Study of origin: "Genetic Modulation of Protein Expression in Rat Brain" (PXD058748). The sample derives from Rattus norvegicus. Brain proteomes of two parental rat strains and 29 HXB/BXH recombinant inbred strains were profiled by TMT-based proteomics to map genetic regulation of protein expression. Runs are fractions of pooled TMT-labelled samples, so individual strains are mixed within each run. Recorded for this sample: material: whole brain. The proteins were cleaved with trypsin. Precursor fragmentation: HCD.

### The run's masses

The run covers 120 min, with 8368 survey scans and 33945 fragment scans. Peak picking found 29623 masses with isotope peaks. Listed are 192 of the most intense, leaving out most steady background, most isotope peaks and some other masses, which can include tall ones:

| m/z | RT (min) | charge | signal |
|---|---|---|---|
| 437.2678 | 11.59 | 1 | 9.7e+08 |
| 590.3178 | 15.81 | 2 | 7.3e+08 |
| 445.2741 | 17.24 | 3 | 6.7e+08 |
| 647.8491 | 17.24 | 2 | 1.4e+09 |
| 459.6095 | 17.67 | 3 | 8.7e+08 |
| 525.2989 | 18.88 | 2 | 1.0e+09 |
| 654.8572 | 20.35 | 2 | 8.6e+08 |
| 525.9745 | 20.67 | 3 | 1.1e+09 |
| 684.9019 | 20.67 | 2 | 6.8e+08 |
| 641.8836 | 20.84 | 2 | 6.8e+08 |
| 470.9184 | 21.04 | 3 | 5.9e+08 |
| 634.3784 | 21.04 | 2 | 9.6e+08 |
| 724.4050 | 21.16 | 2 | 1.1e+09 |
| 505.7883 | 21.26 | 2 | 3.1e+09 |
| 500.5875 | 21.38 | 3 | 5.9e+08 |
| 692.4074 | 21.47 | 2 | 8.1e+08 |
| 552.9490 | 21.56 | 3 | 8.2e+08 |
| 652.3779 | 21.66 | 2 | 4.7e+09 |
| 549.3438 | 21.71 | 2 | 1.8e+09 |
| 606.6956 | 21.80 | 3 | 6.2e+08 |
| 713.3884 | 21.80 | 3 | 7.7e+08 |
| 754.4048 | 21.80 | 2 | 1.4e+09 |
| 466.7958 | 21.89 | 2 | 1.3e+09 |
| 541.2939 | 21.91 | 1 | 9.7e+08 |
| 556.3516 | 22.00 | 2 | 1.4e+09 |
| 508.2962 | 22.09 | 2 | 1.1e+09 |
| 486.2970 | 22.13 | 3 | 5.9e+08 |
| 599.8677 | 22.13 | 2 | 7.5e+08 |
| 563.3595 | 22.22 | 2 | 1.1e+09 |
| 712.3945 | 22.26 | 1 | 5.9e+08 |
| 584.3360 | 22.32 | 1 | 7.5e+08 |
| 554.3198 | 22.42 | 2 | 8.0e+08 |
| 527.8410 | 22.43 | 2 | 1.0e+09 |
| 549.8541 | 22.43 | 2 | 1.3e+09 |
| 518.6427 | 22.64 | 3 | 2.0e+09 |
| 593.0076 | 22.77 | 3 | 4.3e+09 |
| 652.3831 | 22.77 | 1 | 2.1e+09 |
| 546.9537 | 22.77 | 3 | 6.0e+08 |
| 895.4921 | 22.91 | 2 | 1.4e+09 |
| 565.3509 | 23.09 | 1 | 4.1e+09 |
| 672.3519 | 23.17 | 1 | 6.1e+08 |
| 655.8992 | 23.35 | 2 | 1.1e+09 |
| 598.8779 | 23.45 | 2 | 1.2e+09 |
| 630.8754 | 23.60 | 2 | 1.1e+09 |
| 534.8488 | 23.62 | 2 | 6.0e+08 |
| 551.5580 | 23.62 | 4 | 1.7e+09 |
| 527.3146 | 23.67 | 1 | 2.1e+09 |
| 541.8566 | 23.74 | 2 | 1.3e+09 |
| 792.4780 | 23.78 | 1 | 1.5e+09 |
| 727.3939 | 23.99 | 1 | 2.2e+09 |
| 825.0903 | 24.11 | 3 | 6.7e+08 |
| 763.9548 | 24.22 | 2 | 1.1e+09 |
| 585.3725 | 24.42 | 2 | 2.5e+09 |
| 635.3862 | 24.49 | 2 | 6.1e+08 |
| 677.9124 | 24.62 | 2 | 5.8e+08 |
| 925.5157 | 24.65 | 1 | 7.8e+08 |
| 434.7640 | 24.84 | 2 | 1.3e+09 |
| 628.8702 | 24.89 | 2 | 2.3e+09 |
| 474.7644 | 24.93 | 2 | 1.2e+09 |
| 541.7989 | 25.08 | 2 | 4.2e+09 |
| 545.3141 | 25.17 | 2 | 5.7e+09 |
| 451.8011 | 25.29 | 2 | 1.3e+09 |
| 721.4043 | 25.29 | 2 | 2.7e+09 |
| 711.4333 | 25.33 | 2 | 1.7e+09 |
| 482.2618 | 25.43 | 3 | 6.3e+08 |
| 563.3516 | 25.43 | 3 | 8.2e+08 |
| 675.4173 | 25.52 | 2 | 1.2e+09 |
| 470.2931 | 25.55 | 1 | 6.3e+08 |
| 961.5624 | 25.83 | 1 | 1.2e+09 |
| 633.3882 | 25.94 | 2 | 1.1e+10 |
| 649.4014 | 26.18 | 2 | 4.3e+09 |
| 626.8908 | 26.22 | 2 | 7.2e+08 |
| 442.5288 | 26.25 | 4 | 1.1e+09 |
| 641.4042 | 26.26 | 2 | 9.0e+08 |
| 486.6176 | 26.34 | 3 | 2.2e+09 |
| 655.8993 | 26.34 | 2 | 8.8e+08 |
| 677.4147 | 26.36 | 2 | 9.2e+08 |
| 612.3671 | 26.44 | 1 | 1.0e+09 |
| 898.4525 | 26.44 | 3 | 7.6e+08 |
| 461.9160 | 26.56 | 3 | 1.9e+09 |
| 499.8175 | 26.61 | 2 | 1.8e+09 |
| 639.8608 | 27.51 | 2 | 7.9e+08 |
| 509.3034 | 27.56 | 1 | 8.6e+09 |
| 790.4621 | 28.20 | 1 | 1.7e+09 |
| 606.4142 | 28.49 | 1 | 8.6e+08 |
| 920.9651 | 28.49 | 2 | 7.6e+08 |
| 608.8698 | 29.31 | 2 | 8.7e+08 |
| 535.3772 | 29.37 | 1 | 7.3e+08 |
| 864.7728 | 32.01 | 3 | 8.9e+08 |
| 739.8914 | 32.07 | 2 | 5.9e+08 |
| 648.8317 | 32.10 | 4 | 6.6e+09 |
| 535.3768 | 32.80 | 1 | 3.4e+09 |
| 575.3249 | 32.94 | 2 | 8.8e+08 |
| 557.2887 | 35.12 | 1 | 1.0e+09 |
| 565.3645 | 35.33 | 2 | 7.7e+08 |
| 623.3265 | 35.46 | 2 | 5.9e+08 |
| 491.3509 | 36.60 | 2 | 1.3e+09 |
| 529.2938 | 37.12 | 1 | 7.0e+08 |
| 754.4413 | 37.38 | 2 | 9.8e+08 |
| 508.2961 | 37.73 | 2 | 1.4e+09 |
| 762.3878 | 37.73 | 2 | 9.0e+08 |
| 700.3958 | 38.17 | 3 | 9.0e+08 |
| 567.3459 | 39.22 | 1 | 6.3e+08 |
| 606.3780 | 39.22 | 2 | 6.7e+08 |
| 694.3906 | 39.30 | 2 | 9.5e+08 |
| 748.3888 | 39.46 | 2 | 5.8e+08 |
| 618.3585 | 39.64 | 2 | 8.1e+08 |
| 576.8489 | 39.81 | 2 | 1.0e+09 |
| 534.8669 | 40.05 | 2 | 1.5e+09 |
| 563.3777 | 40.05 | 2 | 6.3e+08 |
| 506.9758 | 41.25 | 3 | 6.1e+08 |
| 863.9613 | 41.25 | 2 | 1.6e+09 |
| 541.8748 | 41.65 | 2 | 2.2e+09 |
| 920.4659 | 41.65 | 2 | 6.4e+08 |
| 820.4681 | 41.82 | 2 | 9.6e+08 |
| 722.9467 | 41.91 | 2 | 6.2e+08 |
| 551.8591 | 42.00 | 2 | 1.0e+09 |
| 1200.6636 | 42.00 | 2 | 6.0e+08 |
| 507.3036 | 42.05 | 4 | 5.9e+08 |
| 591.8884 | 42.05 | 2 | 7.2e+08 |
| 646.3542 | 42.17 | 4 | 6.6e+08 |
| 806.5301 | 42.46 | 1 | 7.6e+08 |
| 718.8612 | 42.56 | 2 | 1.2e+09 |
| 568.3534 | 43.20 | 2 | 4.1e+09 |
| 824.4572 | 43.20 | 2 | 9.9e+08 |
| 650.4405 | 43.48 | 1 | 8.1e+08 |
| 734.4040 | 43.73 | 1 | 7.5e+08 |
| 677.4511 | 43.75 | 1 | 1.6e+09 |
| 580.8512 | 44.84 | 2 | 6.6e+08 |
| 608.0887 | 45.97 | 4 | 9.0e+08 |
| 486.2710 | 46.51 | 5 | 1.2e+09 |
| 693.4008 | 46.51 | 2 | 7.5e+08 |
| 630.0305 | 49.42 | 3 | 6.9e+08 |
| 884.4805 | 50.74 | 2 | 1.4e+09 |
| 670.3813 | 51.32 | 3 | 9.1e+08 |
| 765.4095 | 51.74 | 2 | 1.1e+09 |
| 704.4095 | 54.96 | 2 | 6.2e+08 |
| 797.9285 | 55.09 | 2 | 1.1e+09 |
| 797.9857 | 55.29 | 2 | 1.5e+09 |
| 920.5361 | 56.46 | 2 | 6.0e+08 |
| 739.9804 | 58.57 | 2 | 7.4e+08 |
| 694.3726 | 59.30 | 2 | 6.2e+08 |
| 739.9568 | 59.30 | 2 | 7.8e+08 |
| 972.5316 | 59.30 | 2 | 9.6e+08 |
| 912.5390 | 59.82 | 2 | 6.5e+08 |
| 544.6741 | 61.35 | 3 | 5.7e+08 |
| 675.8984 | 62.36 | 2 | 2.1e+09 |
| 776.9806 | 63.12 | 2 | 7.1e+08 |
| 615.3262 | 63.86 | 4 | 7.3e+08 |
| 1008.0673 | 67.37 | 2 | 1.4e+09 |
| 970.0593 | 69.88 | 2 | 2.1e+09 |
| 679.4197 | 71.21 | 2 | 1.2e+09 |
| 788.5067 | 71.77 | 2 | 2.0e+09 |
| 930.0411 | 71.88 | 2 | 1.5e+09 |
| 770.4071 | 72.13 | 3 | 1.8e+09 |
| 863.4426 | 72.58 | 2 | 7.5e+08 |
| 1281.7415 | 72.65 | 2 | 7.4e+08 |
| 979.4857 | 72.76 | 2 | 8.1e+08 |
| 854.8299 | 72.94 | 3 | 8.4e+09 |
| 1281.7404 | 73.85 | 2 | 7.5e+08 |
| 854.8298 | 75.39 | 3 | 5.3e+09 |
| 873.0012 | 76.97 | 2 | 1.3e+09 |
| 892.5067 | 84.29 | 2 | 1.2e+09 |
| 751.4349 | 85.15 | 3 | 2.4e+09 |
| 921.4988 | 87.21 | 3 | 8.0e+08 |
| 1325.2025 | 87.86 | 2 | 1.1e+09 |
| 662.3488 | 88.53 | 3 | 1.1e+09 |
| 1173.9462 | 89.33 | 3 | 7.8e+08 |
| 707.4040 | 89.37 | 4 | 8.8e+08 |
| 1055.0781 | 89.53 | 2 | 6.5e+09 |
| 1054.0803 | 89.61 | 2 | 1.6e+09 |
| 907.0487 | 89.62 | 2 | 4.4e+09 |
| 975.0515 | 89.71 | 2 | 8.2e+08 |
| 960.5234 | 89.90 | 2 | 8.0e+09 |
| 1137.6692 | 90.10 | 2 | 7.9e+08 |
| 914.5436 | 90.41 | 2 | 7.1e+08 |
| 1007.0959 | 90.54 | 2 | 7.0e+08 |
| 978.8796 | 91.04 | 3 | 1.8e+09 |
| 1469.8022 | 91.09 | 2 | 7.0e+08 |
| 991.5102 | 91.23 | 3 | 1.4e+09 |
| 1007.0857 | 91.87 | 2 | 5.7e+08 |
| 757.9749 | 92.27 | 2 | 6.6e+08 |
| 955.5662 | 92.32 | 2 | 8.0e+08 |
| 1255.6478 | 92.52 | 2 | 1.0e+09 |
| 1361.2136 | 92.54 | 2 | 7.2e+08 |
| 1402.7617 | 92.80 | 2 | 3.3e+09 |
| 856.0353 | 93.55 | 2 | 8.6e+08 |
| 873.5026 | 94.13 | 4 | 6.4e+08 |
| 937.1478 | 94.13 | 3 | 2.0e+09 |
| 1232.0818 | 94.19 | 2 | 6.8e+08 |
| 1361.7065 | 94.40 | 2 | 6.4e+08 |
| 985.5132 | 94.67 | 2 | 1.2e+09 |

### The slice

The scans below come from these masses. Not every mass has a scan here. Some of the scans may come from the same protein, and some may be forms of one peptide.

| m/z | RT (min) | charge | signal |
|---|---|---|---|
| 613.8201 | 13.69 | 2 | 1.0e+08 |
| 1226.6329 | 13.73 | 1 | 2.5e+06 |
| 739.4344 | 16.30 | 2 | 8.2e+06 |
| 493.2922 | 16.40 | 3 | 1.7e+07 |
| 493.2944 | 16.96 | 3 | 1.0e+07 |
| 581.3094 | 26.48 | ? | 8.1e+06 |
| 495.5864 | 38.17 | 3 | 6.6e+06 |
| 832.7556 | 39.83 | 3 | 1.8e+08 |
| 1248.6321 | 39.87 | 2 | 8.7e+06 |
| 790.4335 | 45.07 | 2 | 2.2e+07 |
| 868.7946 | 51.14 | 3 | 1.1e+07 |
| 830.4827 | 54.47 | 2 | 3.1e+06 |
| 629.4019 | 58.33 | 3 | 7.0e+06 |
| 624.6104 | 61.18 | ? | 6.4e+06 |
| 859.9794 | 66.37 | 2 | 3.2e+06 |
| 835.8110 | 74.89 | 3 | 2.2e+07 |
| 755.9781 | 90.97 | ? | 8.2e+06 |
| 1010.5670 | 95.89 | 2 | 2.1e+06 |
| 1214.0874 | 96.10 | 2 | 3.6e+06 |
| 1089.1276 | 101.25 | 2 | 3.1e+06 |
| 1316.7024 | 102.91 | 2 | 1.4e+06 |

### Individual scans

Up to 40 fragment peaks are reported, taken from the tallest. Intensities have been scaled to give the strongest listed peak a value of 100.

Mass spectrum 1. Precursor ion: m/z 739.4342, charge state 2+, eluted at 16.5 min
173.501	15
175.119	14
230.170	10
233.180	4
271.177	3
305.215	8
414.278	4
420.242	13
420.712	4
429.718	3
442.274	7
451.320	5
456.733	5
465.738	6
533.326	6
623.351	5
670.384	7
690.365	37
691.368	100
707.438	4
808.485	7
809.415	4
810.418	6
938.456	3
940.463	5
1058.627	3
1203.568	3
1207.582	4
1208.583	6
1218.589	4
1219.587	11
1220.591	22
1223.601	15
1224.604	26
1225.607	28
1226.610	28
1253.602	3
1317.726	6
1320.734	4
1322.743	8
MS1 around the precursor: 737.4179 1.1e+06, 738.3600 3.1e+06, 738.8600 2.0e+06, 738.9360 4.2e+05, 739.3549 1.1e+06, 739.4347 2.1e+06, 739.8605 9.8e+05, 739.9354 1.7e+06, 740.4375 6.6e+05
Top candidate: [+304.2071]-DLHTQQK[+304.2071] (90%)
Identified fragments: 305.22 -> tag ion, 420.24 -> b1, 451.32 -> y1, 533.33 -> b2, 670.38 -> b3, 707.44 -> y3, 808.49 -> y4, 1058.63 -> y6

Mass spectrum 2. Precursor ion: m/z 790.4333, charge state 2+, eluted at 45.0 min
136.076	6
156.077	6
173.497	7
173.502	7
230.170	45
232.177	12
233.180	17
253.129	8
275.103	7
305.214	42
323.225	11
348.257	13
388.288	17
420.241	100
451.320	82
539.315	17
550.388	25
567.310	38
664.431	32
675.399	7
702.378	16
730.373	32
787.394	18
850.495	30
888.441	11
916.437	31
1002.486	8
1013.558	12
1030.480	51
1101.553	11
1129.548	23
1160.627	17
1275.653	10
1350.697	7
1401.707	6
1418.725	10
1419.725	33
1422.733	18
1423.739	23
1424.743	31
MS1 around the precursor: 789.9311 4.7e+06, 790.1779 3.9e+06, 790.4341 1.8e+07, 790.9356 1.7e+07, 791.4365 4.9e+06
Top candidate: [+304.2071]-DFYGENVK[+304.2071] (99%)
Identified fragments: 136.08 -> imm(Y), 305.21 -> tag ion, 420.24 -> b1, 451.32 -> y1, 539.32 -> a2, 550.39 -> y2, 567.31 -> b2, 664.43 -> y3, 702.38 -> a3, 730.37 -> b3, 787.39 -> b4, 850.50 -> y5, 888.44 -> a5, 916.44 -> b5, 1002.49 -> a6, 1013.56 -> y6, 1030.48 -> b6, 1101.55 -> a7, 1129.55 -> b7, 1160.63 -> y7

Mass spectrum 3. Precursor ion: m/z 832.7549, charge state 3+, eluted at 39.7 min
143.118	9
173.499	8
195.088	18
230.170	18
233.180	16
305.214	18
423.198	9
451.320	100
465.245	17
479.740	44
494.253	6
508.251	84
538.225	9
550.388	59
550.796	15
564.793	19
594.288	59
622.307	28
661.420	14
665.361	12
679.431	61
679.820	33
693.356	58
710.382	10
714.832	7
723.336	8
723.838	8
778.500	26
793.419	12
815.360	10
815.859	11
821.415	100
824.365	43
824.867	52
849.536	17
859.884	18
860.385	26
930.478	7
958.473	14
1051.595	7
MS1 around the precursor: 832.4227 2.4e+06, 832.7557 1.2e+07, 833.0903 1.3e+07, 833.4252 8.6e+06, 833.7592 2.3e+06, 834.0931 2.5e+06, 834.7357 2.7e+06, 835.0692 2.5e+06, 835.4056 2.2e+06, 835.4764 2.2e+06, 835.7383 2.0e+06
Top candidate: [+304.2071]-C[+57.0215]EVQHGIDDSSDAVEVK[+304.2071] (99%)
Identified fragments: 195.09 -> int HG, 305.21 -> tag ion, 423.20 -> int HGID, 451.32 -> y1, 465.25 -> b1, 479.74 -> b5++, 508.25 -> b6++, 550.39 -> y2, 564.79 -> b7++, 594.29 -> b2, 622.31 -> b8++, 661.42 -> y3-H2O, 665.36 -> a3, 679.43 -> y3, 679.82 -> b9++, 693.36 -> b3, 723.34 -> b10++, 723.84 -> b10++ M+1, 778.50 -> y4, 793.42 -> a4, 815.36 -> b12-H2O++, 815.86 -> b12-NH3++, 821.42 -> b4, 824.37 -> b12++, 824.87 -> b12++ M+1, 849.54 -> y5, 859.88 -> b13++, 860.39 -> b13++ M+1, 930.48 -> a5, 958.47 -> b5, 1051.60 -> y7

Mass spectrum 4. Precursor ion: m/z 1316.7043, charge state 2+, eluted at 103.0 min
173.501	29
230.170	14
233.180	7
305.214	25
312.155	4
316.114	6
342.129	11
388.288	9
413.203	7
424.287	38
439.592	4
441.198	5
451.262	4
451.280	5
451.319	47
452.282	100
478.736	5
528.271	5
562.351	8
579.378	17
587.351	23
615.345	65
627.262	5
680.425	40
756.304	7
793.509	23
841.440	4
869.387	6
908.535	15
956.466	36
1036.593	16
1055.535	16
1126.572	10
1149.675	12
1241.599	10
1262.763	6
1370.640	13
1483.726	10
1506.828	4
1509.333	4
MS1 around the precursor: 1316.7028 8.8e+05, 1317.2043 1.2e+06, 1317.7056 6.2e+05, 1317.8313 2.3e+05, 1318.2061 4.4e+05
Top candidate: [+304.2071]-FYPEDVADELIQDITQK[+304.2071] (99%)
Identified fragments: 305.21 -> tag ion, 316.11 -> int ADE, 342.13 -> int PED, 424.29 -> a1, 441.20 -> int PEDV, 451.32 -> y1, 452.28 -> b1, 562.35 -> y2-NH3, 579.38 -> y2, 587.35 -> a2, 615.35 -> b2, 627.26 -> int PEDVAD, 680.43 -> y3, 793.51 -> y4, 841.44 -> b4, 908.54 -> y5, 956.47 -> b5, 1036.59 -> y6, 1055.54 -> b6, 1126.57 -> b7, 1149.68 -> y7, 1241.60 -> b8, 1262.76 -> y8, 1370.64 -> b9, 1483.73 -> b10, 1506.83 -> y10

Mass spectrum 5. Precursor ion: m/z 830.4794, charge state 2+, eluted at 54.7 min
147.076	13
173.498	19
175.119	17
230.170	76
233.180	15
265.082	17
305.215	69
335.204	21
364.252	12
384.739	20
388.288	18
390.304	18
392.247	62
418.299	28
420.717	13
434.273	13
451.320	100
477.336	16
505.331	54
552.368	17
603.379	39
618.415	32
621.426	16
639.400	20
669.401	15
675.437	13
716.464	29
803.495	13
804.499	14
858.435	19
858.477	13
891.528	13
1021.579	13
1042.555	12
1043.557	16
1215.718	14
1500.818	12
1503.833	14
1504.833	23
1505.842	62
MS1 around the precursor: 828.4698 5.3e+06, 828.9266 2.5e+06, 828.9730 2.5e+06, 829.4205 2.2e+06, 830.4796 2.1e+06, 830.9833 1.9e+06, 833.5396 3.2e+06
Top candidate: [+304.2071]-SLLGQSMSTK[+304.2071] (99%)
Identified fragments: 305.22 -> tag ion, 364.25 -> a1, 392.25 -> b1, 451.32 -> y1, 477.34 -> a2, 505.33 -> b2, 552.37 -> y2, 618.42 -> b3, 639.40 -> y3, 675.44 -> b4, 803.50 -> b5, 1042.56 -> y7, 1043.56 -> y7 M+1

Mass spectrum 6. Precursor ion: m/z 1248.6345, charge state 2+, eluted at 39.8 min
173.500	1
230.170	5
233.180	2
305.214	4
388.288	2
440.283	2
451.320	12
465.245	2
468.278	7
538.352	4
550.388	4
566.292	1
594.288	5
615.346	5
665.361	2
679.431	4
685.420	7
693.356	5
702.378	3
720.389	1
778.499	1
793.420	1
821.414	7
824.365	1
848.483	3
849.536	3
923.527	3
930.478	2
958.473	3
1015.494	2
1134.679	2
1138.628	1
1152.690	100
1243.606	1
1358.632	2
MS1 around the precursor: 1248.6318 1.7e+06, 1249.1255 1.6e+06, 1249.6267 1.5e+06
Same neutral mass as scan 3, in a different charge state and at about the same time. Recurring here: scan 3's b4, b5, b12++, y1, y2, y3, y4 and y5.
Top candidate: [+304.2071]-C[+57.0215]EVQHGIDDSSDAVEVK[+304.2071] (99%)
Identified fragments: 305.21 -> tag ion, 451.32 -> y1, 465.25 -> b1, 550.39 -> y2, 566.29 -> a2, 594.29 -> b2, 665.36 -> a3, 679.43 -> y3, 693.36 -> b3, 778.50 -> y4, 793.42 -> a4, 821.41 -> b4, 824.37 -> b12++, 849.54 -> y5, 930.48 -> a5, 958.47 -> b5, 1015.49 -> b6, 1138.63 -> y8, 1243.61 -> b8, 1358.63 -> b9

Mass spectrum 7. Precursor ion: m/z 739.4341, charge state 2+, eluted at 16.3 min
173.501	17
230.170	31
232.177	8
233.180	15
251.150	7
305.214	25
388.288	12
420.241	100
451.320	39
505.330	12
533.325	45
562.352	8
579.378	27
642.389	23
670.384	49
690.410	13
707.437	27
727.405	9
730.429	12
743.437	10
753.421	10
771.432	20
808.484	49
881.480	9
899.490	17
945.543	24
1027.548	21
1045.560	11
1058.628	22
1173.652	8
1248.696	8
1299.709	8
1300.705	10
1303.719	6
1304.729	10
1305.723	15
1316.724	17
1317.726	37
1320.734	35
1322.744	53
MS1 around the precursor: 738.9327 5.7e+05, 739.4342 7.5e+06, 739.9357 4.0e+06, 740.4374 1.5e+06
Same precursor as scan 1 and at about the same time. Shared peaks include that scan's b1, b2, b3, y1, y3, y4 and y6.
Top candidate: [+304.2071]-DLHTQQK[+304.2071] (99%)
Identified fragments: 251.15 -> int LH, 305.21 -> tag ion, 420.24 -> b1, 451.32 -> y1, 505.33 -> a2, 533.33 -> b2, 562.35 -> y2-NH3, 579.38 -> y2, 642.39 -> a3, 670.38 -> b3, 690.41 -> y3-NH3, 707.44 -> y3, 730.43 -> precursor-H2O++, 743.44 -> a4, 753.42 -> b4-H2O, 771.43 -> b4, 808.48 -> y4, 881.48 -> b5-H2O, 899.49 -> b5, 945.54 -> y5, 1027.55 -> b6, 1058.63 -> y6

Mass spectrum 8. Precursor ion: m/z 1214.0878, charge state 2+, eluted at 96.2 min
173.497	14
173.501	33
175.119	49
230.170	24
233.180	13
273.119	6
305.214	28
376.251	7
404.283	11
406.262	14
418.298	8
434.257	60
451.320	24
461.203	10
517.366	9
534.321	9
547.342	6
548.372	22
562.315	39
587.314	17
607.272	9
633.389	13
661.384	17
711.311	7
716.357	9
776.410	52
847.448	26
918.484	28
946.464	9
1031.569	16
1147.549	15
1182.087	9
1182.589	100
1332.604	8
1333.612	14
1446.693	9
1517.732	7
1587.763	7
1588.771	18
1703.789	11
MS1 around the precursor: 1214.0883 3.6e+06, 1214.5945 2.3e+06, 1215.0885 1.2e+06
Top candidate: [+304.2071]-EQVDAALGAEEM[+15.9949]VEMLTDR (45%) / [+304.2071]-EQVDAALGAEEMVEM[+15.9949]LTDR (45%)
These differ only in where the modification sits.
Identified fragments for the leading candidate: 175.12 -> y1, 273.12 -> y2-NH3, 305.21 -> tag ion, 406.26 -> a1, 434.26 -> b1, 461.20 -> int MLTD, 534.32 -> a2, 562.32 -> b2, 633.39 -> a3, 661.38 -> b3, 776.41 -> b4, 847.45 -> b5, 918.48 -> b6, 946.46 -> y8-CH4SO, 1031.57 -> b7, 1182.09 -> precursor-CH4SO++, 1332.60 -> y12-CH4SO, 1587.76 -> y15-CH4SO

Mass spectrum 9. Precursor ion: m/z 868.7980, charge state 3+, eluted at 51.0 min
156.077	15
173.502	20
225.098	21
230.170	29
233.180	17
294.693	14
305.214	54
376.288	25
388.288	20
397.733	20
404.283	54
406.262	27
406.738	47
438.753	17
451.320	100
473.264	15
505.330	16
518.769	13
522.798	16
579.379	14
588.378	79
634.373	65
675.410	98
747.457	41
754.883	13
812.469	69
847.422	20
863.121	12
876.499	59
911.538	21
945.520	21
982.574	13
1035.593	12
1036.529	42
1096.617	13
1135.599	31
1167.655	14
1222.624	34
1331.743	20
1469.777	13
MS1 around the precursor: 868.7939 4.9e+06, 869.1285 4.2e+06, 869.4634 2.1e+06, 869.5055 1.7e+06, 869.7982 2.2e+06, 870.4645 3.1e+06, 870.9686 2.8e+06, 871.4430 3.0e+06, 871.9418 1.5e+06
Top candidate: [+304.2071]-VTELEC[+57.0215]VSSQANAVHSHK[+304.2071] (99%)
Identified fragments: 225.10 -> int HS, 294.69 -> y2++, 305.21 -> tag ion, 376.29 -> a1, 397.73 -> y4-H2O++, 404.28 -> b1, 406.74 -> y4++, 451.32 -> y1, 505.33 -> b2, 588.38 -> y2, 634.37 -> b3, 675.41 -> y3, 747.46 -> b4, 812.47 -> y4, 863.12 -> precursor-NH3+++, 876.50 -> b5, 911.54 -> y5, 982.57 -> y6, 1036.53 -> b6, 1096.62 -> y7, 1135.60 -> b7, 1167.66 -> y8, 1222.62 -> b8, 1469.78 -> y11

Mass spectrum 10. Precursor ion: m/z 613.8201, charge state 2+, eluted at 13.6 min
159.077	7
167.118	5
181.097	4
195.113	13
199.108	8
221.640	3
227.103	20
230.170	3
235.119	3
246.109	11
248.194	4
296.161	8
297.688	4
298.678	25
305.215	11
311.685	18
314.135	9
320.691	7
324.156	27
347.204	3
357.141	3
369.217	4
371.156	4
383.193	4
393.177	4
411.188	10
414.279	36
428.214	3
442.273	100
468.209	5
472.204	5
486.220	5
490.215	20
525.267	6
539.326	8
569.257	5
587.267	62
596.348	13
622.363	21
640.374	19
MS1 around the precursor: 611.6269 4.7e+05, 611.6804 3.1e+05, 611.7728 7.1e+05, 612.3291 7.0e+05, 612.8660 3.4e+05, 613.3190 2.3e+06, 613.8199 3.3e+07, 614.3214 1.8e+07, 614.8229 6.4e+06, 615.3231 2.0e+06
Top candidate: [+304.2071]-HPTPPESGT (99%)
Identified fragments: 159.08 -> y2-H2O, 167.12 -> int PP-CO, 181.10 -> int PT-H2O, 195.11 -> int PP, 199.11 -> int PT, 227.10 -> int PE, 246.11 -> y3-H2O, 296.16 -> int PTP, 305.22 -> tag ion, 314.14 -> int PES, 324.16 -> int PPE, 369.22 -> b4++, 371.16 -> int PESG, 411.19 -> int PPES, 414.28 -> a1, 442.27 -> b1, 468.21 -> int PPESG, 472.20 -> y5-H2O, 490.22 -> y5, 539.33 -> b2, 569.26 -> y6-H2O, 587.27 -> y6, 622.36 -> b3-H2O, 640.37 -> b3

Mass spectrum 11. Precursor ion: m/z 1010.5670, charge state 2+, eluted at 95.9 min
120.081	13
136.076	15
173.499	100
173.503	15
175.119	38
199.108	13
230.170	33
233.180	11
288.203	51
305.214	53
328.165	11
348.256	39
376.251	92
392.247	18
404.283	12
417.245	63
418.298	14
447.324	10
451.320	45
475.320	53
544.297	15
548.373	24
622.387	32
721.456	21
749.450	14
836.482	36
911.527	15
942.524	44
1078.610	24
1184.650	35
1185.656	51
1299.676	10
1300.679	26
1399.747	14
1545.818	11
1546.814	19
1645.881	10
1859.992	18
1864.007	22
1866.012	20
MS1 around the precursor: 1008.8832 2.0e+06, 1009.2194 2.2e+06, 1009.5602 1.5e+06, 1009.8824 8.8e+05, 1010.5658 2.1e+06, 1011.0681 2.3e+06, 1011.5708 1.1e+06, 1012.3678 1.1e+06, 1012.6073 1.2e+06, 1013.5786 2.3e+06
Top candidate: [+304.2071]-AVFVDLEPTVIDEIR (99%)
Identified fragments: 120.08 -> imm(F), 175.12 -> y1, 199.11 -> int PT, 288.20 -> y2, 305.21 -> tag ion, 348.26 -> a1, 376.25 -> b1, 417.25 -> y3, 447.32 -> a2, 475.32 -> b2, 622.39 -> b3, 721.46 -> b4, 836.48 -> b5, 942.52 -> y8, 1078.61 -> b7, 1184.65 -> y10, 1185.66 -> y10 M+1, 1299.68 -> y11, 1545.82 -> y13, 1546.81 -> y13 M+1

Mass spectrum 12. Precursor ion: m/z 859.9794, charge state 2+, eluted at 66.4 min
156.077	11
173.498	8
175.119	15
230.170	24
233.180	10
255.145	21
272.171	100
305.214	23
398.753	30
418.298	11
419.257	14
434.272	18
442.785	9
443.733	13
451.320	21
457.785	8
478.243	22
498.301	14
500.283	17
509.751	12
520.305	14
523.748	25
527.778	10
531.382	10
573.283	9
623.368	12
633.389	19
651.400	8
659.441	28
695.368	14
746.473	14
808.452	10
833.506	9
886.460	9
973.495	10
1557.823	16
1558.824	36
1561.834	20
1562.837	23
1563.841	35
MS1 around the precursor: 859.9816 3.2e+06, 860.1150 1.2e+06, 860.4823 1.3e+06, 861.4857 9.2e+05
Top candidate: [+304.2071]-GGTLLSVTGEVEPR (99%)
Identified fragments: 175.12 -> y1, 255.15 -> y2-NH3, 272.17 -> y2, 305.21 -> tag ion, 419.26 -> b2, 443.73 -> y8++, 478.24 -> y9-H2O++, 500.28 -> y4, 520.31 -> b3, 633.39 -> b4, 746.47 -> b5, 833.51 -> b6, 886.46 -> y8, 973.50 -> y9

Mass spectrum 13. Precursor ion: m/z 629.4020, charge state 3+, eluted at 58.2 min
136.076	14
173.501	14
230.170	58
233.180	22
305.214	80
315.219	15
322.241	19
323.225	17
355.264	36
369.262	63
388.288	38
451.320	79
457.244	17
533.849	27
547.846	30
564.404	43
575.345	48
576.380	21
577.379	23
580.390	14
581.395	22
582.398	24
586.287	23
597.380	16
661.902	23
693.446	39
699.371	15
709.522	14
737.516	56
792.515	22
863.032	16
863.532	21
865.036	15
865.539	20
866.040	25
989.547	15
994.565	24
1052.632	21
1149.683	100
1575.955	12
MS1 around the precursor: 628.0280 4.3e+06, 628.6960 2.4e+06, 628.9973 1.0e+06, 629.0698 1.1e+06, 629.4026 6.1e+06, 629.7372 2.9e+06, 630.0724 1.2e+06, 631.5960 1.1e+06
Top candidate: [+304.2071]-K[+304.2071]PPYVELK[+304.2071] (99%)
Identified fragments: 136.08 -> imm(Y), 305.21 -> tag ion, 369.26 -> b1++, 451.32 -> y1, 457.24 -> int PPYV, 547.85 -> b4++, 564.40 -> y2, 575.35 -> y7++, 586.29 -> int PPYVE, 597.38 -> b5++, 661.90 -> b6++, 693.45 -> y3, 699.37 -> int PPYVEL, 709.52 -> a1, 737.52 -> b1, 792.52 -> y4, 1052.63 -> y6, 1149.68 -> y7

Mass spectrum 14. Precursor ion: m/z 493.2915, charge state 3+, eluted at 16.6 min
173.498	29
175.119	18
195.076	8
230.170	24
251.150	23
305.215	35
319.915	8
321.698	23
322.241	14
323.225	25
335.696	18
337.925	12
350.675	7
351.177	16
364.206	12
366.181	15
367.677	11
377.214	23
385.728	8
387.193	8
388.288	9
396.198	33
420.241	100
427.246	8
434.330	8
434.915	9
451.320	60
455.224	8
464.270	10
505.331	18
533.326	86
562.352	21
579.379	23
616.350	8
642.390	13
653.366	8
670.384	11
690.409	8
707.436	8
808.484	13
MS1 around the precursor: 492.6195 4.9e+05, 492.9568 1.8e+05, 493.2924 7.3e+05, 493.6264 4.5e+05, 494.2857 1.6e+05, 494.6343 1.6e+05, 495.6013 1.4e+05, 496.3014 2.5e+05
The same neutral mass as scan 7, at another charge and at about the same time. Shared peaks include that scan's b1, b2, b3, y1, y2, y3 and y4.
Top candidate: [+304.2071]-DLHTQQK[+304.2071] (99%)
Identified fragments: 251.15 -> int LH, 305.22 -> tag ion, 335.70 -> b3++, 377.21 -> b4-H2O++, 420.24 -> b1, 451.32 -> y1, 464.27 -> y5-H2O++, 505.33 -> a2, 533.33 -> b2, 562.35 -> y2-NH3, 579.38 -> y2, 642.39 -> a3, 670.38 -> b3, 690.41 -> y3-NH3, 707.44 -> y3, 808.48 -> y4

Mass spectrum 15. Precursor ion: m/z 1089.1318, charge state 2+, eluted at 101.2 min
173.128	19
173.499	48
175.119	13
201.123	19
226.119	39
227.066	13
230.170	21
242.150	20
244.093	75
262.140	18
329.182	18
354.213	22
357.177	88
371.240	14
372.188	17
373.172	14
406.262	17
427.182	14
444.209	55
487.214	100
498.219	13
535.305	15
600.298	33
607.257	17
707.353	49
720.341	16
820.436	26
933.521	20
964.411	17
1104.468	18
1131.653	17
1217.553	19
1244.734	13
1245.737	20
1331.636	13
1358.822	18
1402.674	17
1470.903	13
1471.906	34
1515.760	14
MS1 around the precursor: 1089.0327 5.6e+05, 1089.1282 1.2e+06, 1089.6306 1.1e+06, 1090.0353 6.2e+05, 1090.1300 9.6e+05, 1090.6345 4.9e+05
Top candidate: [+304.2071]-TEGDLLLSVLLYGQPVR (99%)
Identified fragments: 175.12 -> y1, 354.21 -> y3-NH3, 371.24 -> y3, 406.26 -> b1, 535.31 -> b2, 707.35 -> b4, 820.44 -> b5, 933.52 -> b6, 1131.65 -> y10, 1244.73 -> y11, 1470.90 -> y13

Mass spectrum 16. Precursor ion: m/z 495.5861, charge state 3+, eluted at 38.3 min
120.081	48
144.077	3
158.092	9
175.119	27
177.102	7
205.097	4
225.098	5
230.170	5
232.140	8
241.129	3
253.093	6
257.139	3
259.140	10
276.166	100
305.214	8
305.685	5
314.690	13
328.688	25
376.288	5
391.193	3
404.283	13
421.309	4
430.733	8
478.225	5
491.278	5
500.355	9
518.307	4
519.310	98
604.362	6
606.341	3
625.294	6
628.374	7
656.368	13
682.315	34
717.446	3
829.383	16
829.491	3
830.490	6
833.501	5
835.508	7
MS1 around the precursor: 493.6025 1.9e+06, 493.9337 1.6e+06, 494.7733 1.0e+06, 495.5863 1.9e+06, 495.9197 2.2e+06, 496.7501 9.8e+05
Top candidate: [+304.2071]-VDHFGFSDTR (99%)
Identified fragments: 120.08 -> imm(F), 158.09 -> y1-NH3, 175.12 -> y1, 177.10 -> int FG-CO, 205.10 -> int FG, 225.10 -> int DH-CO, 253.09 -> int DH, 259.14 -> y2-NH3, 276.17 -> y2, 305.21 -> tag ion, 328.69 -> b3++, 376.29 -> a1, 391.19 -> y3, 404.28 -> b1, 430.73 -> b5++, 478.23 -> y4, 519.31 -> b2, 625.29 -> y5, 628.37 -> a3, 656.37 -> b3, 682.32 -> y6, 829.38 -> y7

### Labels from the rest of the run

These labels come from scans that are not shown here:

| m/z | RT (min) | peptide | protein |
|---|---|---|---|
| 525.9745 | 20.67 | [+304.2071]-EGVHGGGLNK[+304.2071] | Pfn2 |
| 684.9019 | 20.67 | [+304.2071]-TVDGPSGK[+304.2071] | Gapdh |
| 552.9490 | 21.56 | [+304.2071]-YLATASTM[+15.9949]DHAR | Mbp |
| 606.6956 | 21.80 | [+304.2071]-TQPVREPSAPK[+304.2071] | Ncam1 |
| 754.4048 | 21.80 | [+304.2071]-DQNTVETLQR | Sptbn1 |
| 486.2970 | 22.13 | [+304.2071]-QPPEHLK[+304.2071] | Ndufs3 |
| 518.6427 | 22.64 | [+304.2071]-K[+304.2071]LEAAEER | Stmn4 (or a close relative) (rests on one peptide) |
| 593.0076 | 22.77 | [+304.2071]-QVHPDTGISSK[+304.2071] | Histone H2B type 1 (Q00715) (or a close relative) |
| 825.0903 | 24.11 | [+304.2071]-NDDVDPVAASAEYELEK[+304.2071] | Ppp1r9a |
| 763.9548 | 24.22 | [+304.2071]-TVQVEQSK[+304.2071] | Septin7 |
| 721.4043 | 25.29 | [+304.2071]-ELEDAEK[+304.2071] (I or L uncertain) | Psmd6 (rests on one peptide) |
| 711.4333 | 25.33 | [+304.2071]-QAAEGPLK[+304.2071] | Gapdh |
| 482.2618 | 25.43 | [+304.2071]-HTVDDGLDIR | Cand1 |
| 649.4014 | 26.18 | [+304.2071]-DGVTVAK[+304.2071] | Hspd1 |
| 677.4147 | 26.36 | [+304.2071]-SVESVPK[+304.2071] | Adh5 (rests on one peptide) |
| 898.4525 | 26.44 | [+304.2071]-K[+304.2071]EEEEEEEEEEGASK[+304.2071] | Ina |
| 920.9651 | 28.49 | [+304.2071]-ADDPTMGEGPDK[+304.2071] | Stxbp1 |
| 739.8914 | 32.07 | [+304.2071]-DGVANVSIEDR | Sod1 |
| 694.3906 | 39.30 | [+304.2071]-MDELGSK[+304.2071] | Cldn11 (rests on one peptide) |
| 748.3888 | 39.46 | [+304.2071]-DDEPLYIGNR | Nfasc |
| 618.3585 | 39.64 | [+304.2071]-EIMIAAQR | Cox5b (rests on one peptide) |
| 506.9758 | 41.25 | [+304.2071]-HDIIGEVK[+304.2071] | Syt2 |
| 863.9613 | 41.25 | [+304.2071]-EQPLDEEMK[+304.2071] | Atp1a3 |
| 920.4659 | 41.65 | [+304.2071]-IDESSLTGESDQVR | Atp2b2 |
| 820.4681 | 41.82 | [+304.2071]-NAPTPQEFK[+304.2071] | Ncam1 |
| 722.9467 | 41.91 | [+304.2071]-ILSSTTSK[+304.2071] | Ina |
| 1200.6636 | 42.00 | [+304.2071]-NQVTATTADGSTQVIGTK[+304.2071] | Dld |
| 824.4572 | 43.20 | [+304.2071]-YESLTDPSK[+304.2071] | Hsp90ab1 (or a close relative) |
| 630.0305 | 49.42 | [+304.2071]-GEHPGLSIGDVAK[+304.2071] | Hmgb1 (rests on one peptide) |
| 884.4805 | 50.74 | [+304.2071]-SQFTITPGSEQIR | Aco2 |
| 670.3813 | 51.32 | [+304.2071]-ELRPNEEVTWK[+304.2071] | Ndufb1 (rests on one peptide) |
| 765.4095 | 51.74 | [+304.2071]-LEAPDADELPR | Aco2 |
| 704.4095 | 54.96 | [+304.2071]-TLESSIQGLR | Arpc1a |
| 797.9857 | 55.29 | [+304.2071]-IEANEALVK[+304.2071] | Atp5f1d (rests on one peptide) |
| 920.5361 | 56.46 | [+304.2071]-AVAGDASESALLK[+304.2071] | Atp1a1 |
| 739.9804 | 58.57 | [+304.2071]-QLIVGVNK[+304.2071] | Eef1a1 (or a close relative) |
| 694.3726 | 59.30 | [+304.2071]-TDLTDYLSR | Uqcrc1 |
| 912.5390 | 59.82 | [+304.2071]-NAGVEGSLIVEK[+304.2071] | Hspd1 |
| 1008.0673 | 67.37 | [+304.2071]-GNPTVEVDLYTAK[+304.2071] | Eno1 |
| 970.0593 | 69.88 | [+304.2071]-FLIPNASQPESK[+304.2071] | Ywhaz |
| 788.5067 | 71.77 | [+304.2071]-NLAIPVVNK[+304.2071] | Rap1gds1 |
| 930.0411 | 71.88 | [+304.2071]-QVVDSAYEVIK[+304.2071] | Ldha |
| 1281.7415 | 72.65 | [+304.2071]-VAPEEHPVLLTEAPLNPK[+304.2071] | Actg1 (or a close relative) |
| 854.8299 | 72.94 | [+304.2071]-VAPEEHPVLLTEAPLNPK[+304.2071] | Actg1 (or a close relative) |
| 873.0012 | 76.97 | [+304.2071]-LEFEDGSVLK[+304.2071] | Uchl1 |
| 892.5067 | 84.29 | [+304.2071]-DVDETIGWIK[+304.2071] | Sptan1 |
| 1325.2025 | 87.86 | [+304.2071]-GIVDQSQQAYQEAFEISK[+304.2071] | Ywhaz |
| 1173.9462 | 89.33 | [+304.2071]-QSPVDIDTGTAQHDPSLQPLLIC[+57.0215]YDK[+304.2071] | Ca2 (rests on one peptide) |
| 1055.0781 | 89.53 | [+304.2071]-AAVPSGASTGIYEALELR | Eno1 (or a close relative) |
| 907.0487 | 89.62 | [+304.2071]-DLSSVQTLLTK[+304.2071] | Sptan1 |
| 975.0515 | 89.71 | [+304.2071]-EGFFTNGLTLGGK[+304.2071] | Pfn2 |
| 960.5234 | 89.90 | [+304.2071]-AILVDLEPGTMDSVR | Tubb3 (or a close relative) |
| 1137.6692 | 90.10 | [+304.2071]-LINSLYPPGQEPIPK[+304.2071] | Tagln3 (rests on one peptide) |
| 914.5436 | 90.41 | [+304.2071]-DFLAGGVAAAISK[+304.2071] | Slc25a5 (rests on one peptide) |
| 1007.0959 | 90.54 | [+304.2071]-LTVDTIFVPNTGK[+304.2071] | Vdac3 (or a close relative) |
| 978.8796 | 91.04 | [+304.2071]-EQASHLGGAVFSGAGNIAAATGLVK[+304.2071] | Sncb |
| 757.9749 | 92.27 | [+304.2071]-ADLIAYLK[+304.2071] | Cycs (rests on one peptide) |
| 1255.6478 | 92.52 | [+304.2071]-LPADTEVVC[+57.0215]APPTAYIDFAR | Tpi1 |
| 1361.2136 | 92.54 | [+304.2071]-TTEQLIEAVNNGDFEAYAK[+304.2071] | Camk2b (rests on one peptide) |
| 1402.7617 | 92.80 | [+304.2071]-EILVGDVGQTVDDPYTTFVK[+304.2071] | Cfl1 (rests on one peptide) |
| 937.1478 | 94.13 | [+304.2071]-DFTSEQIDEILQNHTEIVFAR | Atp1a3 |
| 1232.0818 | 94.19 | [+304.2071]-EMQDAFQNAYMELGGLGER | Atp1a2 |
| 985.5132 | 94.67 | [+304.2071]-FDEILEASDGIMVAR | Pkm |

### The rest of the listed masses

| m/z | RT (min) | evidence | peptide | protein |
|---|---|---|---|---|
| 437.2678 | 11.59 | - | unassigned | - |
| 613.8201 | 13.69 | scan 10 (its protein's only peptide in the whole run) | [+304.2071]-HPTPPESGT | Ppp1r1b (rests on one peptide) |
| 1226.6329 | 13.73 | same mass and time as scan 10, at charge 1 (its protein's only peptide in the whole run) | [+304.2071]-HPTPPESGT | Ppp1r1b (rests on one peptide) |
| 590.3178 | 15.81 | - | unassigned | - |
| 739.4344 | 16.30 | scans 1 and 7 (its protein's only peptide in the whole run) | [+304.2071]-DLHTQQK[+304.2071] | Lzic (rests on one peptide) |
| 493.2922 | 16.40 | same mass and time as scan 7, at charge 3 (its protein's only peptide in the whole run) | [+304.2071]-DLHTQQK[+304.2071] | Lzic (rests on one peptide) |
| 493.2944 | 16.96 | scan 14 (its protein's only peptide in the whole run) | [+304.2071]-DLHTQQK[+304.2071] | Lzic (rests on one peptide) |
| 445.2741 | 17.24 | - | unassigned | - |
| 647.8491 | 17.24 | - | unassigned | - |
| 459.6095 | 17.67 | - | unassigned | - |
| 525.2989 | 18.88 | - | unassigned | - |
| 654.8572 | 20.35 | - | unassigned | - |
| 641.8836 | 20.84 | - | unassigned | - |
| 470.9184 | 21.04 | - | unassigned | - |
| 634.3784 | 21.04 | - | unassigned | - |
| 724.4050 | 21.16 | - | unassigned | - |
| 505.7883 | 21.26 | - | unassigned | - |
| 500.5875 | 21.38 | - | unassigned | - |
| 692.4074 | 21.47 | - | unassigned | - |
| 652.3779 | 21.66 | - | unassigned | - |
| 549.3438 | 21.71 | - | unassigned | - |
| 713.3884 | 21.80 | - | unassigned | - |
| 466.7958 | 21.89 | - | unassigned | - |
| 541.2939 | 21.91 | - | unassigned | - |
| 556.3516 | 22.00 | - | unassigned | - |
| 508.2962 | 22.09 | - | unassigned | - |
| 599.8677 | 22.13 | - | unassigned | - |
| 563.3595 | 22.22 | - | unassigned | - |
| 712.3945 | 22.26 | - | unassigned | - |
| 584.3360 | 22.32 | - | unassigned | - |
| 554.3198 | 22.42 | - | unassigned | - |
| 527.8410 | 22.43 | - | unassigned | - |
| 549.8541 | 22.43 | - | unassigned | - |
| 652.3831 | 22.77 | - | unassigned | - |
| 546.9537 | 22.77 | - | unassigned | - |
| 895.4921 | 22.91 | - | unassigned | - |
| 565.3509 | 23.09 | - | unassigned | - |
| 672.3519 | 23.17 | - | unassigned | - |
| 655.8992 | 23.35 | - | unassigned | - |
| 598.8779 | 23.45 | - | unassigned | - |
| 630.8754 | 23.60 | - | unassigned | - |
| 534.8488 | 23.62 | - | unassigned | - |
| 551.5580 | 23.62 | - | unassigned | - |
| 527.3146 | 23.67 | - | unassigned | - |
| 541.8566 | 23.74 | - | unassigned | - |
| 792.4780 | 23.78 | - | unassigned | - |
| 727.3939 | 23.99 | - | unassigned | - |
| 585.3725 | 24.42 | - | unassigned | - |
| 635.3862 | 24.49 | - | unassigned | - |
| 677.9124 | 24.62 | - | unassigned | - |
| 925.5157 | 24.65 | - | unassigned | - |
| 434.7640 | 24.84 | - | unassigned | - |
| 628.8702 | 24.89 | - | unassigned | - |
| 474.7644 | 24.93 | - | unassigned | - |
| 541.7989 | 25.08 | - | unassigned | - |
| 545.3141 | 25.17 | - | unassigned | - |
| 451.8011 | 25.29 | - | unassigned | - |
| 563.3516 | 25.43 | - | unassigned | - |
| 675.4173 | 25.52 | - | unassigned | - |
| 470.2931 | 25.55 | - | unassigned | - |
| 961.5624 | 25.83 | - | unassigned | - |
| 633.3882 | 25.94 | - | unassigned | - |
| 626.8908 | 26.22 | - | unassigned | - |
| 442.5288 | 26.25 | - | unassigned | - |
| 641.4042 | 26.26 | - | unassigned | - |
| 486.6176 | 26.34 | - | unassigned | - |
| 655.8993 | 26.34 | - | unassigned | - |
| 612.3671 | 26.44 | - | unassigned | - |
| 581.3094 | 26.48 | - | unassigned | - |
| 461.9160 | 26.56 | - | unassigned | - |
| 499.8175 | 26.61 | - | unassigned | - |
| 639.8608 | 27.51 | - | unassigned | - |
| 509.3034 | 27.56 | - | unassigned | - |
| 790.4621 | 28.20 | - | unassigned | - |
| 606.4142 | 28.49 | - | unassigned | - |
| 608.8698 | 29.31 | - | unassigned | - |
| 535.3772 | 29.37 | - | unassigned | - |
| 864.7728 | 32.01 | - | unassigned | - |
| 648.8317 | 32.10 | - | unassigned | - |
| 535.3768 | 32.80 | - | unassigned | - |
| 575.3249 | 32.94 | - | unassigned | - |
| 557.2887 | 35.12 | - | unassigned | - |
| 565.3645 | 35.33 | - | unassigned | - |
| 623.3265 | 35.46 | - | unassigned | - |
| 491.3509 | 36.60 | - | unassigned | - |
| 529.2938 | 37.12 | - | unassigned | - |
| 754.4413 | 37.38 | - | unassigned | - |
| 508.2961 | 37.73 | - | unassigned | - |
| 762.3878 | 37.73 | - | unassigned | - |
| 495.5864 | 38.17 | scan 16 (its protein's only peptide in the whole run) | [+304.2071]-VDHFGFSDTR | Prcp (rests on one peptide) |
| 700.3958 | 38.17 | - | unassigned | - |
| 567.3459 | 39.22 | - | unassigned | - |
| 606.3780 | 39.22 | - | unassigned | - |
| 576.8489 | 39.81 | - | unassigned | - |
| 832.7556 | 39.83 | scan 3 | [+304.2071]-C[+57.0215]EVQHGIDDSSDAVEVK[+304.2071] | Bcan |
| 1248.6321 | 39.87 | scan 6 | [+304.2071]-C[+57.0215]EVQHGIDDSSDAVEVK[+304.2071] | Bcan |
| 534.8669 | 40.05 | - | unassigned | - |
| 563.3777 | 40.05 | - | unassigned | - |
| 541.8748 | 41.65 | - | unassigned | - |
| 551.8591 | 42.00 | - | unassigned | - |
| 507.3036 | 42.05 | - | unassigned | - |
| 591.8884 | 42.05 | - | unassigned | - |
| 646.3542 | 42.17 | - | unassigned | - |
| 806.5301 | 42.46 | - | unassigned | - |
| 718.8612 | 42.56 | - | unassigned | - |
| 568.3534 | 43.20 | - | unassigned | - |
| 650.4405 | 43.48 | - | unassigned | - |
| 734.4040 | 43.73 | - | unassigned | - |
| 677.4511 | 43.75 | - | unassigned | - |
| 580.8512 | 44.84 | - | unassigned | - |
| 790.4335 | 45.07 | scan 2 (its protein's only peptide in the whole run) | [+304.2071]-DFYGENVK[+304.2071] | Aldh3a2 (rests on one peptide) |
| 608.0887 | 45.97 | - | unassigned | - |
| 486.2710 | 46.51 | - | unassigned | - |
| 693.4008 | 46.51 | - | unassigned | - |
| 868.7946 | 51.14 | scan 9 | [+304.2071]-VTELEC[+57.0215]VSSQANAVHSHK[+304.2071] | Homer1 |
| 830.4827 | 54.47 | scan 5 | [+304.2071]-SLLGQSMSTK[+304.2071] | Trappc9 |
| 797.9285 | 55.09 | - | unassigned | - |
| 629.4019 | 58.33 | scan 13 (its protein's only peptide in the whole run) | [+304.2071]-K[+304.2071]PPYVELK[+304.2071] | Tex2 (rests on one peptide) |
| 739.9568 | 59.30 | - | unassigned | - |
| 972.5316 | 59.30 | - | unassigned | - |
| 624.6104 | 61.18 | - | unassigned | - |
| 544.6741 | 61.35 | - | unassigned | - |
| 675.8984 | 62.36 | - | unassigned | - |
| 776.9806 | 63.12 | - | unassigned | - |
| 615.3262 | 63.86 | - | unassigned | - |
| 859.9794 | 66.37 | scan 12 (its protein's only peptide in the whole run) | [+304.2071]-GGTLLSVTGEVEPR | Cstf2t (rests on one peptide) |
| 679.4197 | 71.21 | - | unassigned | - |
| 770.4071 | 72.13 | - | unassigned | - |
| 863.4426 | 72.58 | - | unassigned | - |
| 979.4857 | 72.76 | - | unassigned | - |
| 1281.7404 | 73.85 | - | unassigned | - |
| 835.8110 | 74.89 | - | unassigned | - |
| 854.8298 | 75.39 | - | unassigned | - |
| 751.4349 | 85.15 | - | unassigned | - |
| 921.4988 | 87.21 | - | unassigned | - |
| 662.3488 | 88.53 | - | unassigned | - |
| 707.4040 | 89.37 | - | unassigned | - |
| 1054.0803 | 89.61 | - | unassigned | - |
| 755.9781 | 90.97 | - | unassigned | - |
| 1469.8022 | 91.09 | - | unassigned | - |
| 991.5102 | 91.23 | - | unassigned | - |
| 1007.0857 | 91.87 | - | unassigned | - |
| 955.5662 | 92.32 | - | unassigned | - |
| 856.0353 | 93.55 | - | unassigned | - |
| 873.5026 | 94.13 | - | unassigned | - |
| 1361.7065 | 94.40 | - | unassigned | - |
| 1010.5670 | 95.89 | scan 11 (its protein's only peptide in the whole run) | [+304.2071]-AVFVDLEPTVIDEIR | Tuba4a (rests on one peptide) |
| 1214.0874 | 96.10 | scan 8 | [+304.2071]-EQVDAALGAEEM[+15.9949]VEMLTDR (site uncertain) | Dctn1 |
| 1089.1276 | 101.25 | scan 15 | [+304.2071]-TEGDLLLSVLLYGQPVR | Trim3 |
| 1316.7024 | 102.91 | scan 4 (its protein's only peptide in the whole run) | [+304.2071]-FYPEDVADELIQDITQK[+304.2071] | Ezr (rests on one peptide) |